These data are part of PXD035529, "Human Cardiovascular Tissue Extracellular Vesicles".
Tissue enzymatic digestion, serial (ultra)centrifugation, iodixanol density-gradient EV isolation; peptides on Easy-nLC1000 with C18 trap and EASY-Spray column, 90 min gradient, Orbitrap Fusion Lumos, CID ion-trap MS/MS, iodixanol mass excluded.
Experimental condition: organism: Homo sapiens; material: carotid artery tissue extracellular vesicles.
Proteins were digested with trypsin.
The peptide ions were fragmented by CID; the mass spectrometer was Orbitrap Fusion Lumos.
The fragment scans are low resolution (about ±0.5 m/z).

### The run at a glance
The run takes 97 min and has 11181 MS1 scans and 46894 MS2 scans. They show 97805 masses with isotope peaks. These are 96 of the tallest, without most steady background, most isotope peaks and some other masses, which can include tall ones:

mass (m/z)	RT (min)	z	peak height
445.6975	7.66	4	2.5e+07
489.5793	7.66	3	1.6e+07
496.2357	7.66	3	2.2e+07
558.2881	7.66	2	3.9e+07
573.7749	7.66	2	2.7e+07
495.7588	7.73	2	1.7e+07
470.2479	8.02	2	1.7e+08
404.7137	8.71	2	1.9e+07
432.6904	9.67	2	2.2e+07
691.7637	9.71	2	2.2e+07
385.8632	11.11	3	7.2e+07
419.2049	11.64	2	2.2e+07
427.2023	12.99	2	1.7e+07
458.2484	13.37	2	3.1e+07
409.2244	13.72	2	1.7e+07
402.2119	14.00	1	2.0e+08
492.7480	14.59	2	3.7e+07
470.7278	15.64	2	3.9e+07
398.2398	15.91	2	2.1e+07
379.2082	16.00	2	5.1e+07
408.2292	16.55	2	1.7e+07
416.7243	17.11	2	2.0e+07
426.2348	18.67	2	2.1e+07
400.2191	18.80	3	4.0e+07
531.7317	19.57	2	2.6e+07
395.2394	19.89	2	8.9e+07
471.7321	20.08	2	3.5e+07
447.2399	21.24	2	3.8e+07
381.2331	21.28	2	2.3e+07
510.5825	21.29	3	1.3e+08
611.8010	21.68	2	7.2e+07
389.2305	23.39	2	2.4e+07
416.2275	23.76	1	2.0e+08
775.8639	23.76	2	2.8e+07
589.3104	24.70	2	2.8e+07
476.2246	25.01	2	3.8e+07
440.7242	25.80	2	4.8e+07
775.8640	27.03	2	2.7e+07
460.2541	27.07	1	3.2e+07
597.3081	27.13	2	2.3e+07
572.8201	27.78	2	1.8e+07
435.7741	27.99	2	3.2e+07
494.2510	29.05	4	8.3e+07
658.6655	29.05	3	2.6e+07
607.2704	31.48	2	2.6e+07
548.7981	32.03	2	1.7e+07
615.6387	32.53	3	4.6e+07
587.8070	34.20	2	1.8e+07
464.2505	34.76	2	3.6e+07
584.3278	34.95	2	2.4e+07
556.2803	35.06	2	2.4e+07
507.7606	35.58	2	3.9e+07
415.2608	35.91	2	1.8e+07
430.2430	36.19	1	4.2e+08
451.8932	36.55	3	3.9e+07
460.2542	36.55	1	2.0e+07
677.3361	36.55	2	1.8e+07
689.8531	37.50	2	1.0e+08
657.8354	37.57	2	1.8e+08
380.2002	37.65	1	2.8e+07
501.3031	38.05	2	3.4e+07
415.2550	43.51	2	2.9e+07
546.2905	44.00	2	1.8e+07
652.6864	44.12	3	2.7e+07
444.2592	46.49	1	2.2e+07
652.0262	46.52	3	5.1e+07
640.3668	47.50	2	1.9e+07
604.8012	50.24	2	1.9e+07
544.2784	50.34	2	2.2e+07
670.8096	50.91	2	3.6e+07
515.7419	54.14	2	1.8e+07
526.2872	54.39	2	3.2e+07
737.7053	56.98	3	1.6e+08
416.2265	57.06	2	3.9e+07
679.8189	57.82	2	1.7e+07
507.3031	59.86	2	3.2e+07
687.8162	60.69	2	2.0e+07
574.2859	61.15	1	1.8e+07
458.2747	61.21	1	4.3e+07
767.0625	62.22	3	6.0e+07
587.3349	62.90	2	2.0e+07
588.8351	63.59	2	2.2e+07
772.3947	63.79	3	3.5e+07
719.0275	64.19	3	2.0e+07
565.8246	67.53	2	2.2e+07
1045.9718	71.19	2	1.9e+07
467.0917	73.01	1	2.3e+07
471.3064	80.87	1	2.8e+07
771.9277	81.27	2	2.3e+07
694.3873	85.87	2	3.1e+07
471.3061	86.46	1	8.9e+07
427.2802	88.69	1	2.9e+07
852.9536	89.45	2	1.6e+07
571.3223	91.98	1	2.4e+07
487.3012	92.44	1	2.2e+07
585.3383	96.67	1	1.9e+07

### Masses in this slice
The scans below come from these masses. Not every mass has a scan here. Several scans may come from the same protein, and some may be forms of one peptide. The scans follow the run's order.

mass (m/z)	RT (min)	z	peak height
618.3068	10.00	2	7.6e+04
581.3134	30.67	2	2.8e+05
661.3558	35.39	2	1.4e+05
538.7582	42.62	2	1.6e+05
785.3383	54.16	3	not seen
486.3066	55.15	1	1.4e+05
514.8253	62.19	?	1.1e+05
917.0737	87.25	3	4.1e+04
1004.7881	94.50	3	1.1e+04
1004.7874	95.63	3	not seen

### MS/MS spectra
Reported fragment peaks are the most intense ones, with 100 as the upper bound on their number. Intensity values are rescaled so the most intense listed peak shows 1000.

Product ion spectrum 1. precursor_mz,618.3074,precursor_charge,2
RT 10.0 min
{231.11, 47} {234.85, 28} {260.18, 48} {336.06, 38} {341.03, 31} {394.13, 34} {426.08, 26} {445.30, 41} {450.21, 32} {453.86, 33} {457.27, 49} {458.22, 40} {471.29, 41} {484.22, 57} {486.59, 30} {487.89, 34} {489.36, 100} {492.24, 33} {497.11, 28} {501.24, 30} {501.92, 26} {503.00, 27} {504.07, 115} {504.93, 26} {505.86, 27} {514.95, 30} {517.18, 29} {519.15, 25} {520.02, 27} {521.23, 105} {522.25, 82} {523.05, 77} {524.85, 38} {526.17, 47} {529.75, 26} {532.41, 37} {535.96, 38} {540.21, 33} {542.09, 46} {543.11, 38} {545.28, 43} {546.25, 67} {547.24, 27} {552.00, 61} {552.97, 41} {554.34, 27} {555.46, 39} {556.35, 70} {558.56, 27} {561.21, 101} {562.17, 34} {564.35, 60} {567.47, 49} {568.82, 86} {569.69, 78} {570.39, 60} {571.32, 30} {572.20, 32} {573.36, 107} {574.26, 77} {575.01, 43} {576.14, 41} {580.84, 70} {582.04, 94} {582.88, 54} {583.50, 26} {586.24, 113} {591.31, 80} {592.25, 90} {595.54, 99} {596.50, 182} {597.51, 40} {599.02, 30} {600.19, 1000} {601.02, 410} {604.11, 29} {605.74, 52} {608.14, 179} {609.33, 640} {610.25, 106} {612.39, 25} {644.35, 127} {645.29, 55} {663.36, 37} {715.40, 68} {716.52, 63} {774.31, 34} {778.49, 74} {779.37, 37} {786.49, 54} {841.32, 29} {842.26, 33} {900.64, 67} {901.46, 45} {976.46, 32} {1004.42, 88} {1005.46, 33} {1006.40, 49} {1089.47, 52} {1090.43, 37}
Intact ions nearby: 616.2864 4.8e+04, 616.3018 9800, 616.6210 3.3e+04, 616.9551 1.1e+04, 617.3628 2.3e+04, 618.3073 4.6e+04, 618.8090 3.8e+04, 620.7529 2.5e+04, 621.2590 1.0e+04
Candidate sequences: {"M[Dioxidation]ATNAAAQNAIK": "85%"}
Protein: Talin-1 (TLN1, Q9Y490)
Fragment assignments: 260.18: y2+ | 336.06: b3+ | 445.30: y4+ | 450.21: b4+ | 504.07: b5-NH3+ | 504.93: b5-NH3+ 13C | 521.23: b5+ | 573.36: y5+ | 592.25: b6+ | 609.33: p-H2O++ | 644.35: y6+ | 663.36: b7+ | 715.40: y7+ | 774.31: b8-NH3+ | 786.49: y8+ | 976.46: b10+ | 1089.47: b11+ | 1090.43: b11+ 13C

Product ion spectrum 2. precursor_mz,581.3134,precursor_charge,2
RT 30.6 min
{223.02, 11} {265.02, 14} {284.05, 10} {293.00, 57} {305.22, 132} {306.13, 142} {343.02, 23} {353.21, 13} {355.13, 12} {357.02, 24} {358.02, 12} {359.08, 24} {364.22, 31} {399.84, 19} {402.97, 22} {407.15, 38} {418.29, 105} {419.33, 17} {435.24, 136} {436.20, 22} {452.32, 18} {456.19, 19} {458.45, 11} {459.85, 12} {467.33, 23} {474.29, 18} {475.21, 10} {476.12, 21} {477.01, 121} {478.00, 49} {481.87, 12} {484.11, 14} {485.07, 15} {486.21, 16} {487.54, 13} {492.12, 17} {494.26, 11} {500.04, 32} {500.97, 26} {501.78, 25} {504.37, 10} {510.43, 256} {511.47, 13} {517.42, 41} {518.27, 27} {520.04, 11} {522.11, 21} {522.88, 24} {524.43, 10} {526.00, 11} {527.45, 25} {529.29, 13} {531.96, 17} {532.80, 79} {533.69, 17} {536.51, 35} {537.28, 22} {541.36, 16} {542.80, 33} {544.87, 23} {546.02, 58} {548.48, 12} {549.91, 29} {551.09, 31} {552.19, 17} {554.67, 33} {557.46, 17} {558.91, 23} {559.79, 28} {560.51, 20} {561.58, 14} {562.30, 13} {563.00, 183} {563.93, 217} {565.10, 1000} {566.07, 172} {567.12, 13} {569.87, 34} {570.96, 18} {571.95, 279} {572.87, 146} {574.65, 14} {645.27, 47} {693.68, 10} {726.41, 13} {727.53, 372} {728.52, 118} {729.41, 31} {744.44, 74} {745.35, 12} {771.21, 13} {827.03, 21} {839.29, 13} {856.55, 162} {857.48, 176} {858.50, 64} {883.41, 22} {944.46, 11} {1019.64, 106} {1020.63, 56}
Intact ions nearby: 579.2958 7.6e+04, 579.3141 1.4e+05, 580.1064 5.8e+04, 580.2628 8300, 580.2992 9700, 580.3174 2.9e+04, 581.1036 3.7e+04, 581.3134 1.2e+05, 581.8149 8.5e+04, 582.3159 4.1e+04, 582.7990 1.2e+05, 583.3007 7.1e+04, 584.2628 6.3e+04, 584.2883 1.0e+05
Candidate sequences: {"AAM[Dioxidation]EPIVISAK": "90%"}
Protein: Talin-1 (TLN1, Q9Y490)
Fragment assignments: 305.22: y3+ | 306.13: b3+ | 407.15: a4+ | 418.29: y4+ | 419.33: y4+ 13C | 435.24: b4+ | 436.20: b4+ 13C | 510.43: y9++ | 517.42: y5+ | 645.27: b6+ | 727.53: y7+ | 728.52: y7+ 13C | 744.44: b7+ | 745.35: b7+ 13C | 856.55: y8+ | 857.48: b8+ | 858.50: b8+ 13C | 1019.64: y9+ | 1020.63: y9+ 13C

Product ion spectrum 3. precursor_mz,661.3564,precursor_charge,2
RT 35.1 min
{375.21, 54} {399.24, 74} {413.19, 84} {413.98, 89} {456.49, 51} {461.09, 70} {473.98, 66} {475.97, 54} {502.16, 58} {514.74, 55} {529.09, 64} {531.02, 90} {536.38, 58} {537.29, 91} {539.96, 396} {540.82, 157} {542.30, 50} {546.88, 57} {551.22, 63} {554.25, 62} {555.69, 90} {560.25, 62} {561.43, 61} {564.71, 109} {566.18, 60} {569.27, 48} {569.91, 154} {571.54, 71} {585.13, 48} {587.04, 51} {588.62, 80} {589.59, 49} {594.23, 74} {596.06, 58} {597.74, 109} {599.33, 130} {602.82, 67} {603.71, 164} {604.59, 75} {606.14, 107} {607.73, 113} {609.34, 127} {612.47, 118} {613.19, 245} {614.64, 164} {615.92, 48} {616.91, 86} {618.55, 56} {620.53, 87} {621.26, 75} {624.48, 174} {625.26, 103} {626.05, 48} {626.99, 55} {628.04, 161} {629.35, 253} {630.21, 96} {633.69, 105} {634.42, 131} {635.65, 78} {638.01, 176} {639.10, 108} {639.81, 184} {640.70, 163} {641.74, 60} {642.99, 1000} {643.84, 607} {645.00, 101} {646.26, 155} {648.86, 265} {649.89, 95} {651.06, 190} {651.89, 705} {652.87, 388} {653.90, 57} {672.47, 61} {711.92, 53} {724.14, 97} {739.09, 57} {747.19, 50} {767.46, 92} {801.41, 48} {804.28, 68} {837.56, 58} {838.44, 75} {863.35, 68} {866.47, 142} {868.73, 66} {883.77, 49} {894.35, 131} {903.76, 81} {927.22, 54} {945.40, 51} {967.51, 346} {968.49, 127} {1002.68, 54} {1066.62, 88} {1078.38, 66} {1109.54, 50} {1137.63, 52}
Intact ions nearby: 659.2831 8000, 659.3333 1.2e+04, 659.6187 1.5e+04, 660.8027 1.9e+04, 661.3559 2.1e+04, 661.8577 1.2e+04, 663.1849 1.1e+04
Candidate sequences: {"AIAVTVQEM[Dioxidation]VTK": "85%"}
Protein: Talin-1 (TLN1, Q9Y490)
Fragment assignments: 537.29: b6-H2O+ | 621.26: y5-H2O+ | 651.89: p-H2O++ | 767.46: y6+ | 866.47: y7+ | 967.51: y8+ | 968.49: y8+ 13C | 1066.62: y9+ | 1137.63: y10+

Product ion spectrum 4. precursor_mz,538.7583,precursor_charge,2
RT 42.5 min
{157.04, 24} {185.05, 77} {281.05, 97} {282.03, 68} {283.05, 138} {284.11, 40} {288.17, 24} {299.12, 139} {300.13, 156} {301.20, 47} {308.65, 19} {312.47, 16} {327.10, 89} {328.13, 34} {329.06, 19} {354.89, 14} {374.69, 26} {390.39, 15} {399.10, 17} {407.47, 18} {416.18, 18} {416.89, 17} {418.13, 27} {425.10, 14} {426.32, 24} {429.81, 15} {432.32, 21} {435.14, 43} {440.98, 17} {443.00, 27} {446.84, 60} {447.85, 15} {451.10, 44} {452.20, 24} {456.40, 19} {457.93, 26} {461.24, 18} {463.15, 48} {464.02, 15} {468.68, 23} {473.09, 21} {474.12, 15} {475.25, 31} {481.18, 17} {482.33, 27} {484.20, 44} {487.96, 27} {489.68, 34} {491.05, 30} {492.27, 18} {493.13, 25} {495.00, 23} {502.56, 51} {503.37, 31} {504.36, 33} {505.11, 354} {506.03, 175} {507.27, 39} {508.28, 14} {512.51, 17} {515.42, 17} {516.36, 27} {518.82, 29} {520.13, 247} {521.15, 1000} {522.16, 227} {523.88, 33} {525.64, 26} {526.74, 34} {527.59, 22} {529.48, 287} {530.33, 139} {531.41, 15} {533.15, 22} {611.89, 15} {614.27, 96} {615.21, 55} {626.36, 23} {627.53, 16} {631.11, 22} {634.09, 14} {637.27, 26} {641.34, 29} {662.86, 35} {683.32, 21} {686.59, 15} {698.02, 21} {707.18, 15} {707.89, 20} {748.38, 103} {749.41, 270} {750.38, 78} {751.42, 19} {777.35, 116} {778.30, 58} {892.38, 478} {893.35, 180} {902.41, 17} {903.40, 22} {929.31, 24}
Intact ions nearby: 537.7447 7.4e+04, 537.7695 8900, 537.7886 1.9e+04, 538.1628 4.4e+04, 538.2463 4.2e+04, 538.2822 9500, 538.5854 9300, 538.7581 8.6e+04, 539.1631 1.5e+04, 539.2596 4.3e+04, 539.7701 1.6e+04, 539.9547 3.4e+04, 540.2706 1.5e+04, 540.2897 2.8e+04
Candidate sequences: {"ALDYYM[Dioxidation]LR": "90%"}
Protein: Talin-1 (TLN1, Q9Y490)
Fragment assignments: 185.05: b2+ | 288.17: y2+ | 300.13: b3+ | 463.15: b4+ | 464.02: b4+ 13C | 529.48: p-H2O++ | 614.27: y4+ | 626.36: b5+ | 777.35: y5+ | 778.30: y5+ 13C | 892.38: y6+ | 893.35: y6+ 13C

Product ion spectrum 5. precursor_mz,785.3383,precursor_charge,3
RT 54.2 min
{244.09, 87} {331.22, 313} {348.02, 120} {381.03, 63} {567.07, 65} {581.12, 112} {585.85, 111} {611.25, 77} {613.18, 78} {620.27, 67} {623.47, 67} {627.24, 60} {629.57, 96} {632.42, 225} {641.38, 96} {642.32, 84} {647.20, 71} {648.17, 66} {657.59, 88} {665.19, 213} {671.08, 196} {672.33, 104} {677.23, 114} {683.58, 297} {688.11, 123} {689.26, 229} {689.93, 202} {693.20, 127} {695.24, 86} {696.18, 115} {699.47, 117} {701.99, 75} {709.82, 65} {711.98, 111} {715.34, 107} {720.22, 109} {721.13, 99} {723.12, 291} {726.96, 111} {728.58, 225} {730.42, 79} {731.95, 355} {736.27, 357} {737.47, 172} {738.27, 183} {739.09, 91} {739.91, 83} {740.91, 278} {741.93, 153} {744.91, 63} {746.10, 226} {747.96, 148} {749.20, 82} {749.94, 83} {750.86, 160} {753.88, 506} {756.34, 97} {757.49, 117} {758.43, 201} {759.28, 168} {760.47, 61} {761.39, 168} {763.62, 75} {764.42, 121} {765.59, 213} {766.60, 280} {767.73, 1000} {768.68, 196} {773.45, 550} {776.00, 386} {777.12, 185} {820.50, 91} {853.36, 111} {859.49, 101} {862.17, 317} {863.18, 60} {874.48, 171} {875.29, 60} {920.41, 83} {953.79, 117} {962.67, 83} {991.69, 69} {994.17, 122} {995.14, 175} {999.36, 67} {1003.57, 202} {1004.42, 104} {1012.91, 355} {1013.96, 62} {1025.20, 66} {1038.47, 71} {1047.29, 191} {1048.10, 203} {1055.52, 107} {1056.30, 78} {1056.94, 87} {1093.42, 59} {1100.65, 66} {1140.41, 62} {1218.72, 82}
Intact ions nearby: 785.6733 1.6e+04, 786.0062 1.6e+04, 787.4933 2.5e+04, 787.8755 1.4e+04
Candidate sequences: {"DHFGLEGDEESTM[Dioxidation]LEDSVSPK": "85%"}
Protein: Talin-1 (TLN1, Q9Y490)
Fragment assignments: 244.09: y2+ | 331.22: y3+ | 613.18: y11++ | 632.42: y6+ | 699.47: b6+ | 731.95: b13-H2O++ | 738.27: b7-H2O+ | 739.09: b7-H2O+ 13C | 740.91: b13++ | 756.34: b7+ | 761.39: y7+ | 862.17: b15++ | 874.48: y8+ | 875.29: y8+ 13C | 1003.57: b18-H2O++

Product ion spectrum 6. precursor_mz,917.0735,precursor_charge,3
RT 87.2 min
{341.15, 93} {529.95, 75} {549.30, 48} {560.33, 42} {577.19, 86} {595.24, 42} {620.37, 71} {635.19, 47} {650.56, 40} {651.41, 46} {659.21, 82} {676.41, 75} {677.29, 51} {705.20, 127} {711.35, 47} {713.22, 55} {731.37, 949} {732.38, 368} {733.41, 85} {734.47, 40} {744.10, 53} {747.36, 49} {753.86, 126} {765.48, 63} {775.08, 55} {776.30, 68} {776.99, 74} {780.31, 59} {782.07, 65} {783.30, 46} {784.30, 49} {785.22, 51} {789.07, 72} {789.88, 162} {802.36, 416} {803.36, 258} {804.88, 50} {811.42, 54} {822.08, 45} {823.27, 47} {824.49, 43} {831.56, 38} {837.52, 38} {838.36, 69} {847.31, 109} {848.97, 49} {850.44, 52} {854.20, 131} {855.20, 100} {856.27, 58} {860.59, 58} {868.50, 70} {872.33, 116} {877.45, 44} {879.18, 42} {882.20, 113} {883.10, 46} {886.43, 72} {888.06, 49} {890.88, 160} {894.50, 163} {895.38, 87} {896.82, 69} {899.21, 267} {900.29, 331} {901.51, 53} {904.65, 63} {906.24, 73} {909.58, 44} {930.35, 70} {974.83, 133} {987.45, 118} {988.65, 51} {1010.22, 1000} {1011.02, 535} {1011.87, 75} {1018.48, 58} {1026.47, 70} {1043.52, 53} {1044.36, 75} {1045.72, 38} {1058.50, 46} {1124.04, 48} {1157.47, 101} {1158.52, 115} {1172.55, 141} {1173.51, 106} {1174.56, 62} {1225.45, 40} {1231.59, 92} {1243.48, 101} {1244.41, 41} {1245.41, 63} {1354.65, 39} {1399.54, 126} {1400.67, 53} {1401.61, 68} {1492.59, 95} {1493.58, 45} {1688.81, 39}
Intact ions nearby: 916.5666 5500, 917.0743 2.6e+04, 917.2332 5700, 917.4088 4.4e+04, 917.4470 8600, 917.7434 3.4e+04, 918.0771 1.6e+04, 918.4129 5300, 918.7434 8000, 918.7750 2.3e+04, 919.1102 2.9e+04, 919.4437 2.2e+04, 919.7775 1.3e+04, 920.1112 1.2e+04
Candidate sequences: {"FGQDFSTFLEAGVEM[Dioxidation]AGQAPSQEDR": "40%"}
Protein: Talin-1 (TLN1, Q9Y490), if the peptide is right
Fragment assignments: 577.19: b5-H2O+ | 595.24: b5+ | 731.37: y6+ | 732.38: y6+ 13C | 753.86: y14++ | 802.36: y7+ | 803.36: y7+ 13C | 854.20: y16++ | 882.20: b16++ | 974.83: b18++ or y18-H2O++ | 987.45: y9+ | 1010.22: b19++ | 1026.47: b9-NH3+ | 1043.52: b9+ | 1157.47: b22-H2O++ or b22-NH3++ | 1172.55: b10+ | 1173.51: b10+ 13C | 1243.48: b11+ | 1244.41: b11+ 13C | 1399.54: b13+ | 1400.67: b13+ 13C

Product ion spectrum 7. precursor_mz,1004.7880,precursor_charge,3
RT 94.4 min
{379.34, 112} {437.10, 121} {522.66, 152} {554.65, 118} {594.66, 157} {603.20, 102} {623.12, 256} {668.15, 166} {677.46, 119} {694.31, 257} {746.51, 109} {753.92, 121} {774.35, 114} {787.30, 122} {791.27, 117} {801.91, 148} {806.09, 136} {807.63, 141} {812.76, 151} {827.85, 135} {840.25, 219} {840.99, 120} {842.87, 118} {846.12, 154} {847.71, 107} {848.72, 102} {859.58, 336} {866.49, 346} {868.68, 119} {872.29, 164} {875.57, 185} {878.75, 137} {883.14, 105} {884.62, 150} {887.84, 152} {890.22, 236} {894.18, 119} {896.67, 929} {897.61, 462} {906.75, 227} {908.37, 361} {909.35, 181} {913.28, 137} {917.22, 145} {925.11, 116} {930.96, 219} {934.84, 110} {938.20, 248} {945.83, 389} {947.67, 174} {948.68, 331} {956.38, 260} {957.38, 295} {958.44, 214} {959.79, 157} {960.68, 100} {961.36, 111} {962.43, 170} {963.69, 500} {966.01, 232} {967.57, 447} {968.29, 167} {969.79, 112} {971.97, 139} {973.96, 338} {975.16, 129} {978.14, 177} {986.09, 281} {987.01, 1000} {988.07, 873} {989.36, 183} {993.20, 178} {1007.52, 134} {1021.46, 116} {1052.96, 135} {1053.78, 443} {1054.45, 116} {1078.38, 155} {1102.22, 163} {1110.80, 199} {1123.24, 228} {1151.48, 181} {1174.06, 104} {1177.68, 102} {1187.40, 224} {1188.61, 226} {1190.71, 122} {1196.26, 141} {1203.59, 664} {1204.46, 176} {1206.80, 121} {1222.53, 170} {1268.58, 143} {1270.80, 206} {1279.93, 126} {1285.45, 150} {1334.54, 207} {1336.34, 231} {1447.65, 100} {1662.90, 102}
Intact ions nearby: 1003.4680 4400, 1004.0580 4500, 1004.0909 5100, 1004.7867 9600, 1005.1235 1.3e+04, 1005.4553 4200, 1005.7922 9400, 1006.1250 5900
Candidate sequences: {"YDQATDTILTVTENIFSSM[Oxidation]GDAGEM[Dioxidation]VR": "85%"}
Protein: Talin-1 (TLN1, Q9Y490)
Fragment assignments: 437.10: y3+ | 694.31: y6+ or b6+ | 846.12: y15++ | 866.49: y8+ | 896.67: y16++ | 908.37: b8+ | 909.35: b8+ 13C | 945.83: y17++ | 1021.46: b9+ | 1052.96: y19++ | 1187.40: y11+ | 1203.59: b11-H2O+ | 1204.46: b11-H2O+ 13C | 1268.58: y23++ | 1334.54: y12+ | 1447.65: y13+

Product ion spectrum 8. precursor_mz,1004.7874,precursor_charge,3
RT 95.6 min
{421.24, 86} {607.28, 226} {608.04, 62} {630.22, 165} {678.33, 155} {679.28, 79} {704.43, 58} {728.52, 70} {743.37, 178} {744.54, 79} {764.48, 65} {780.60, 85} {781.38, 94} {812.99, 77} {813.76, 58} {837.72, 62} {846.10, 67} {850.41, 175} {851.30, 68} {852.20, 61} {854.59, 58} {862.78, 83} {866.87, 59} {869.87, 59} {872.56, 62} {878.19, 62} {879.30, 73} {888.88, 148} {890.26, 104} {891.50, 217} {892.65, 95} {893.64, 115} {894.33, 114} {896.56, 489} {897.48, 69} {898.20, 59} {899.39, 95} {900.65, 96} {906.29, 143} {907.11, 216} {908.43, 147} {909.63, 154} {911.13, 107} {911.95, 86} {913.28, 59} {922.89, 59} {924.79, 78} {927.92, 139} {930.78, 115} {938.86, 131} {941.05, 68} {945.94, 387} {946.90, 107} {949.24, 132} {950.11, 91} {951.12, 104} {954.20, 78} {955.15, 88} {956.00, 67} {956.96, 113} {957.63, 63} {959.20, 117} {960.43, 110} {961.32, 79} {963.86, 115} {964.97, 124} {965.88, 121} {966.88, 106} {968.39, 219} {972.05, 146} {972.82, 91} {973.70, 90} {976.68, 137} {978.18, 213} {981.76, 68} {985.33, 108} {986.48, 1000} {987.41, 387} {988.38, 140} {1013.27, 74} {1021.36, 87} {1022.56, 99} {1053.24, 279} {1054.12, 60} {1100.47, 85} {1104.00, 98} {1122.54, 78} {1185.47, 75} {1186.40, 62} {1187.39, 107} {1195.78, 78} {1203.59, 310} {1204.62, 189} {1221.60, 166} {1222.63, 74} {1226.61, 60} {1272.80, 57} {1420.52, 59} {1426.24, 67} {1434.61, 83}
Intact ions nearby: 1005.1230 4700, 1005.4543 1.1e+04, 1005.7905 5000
The same precursor as scan 7. A modification may sit on another residue here, which would move the fragments between the two sites. Recurring here: scan 7's b8+, y11+, y15++, y16++, y17++ and y19++.
Candidate sequences: {"YDQATDTILTVTENIFSSM[Dioxidation]GDAGEM[Oxidation]VR": "90%"}
Protein: Talin-1 (TLN1, Q9Y490)
Fragment assignments: 421.24: y3+ | 607.28: y5+ | 678.33: y6+ | 679.28: y6+ 13C | 781.38: y14++ | 846.10: y15++ | 850.41: y8+ | 851.30: y8+ 13C | 896.56: y16++ | 908.43: b8+ | 945.94: y17++ | 956.96: b17++ | 1053.24: y19++ | 1100.47: y10+ | 1122.54: b10+ | 1187.39: y11+ | 1203.59: b22++ | 1221.60: b11+ | 1222.63: b11+ 13C

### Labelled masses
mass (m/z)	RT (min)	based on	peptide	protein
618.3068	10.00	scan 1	M[Dioxidation]ATNAAAQNAIK	TLN1
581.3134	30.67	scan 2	AAM[Dioxidation]EPIVISAK	TLN1
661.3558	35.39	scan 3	AIAVTVQEM[Dioxidation]VTK	TLN1
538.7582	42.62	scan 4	ALDYYM[Dioxidation]LR	TLN1
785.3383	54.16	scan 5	DHFGLEGDEESTM[Dioxidation]LEDSVSPK	TLN1
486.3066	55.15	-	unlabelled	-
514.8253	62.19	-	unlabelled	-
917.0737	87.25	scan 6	FGQDFSTFLEAGVEM[Dioxidation]AGQAPSQEDR (only a guess)	TLN1, if the peptide is right
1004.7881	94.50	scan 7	YDQATDTILTVTENIFSSM[Oxidation]GDAGEM[Dioxidation]VR	TLN1
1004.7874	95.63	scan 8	YDQATDTILTVTENIFSSM[Dioxidation]GDAGEM[Oxidation]VR	TLN1

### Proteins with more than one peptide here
- Scans 1, 2, 3, 4, 5, 7 and 8: 6 peptides of Talin-1 (TLN1, Q9Y490). These scans cover residues 67-74, 407-427, 798-824, 899-910, 1594-1604 and 1863-1874 of its 2541 residues. Scan 6 may belong here too.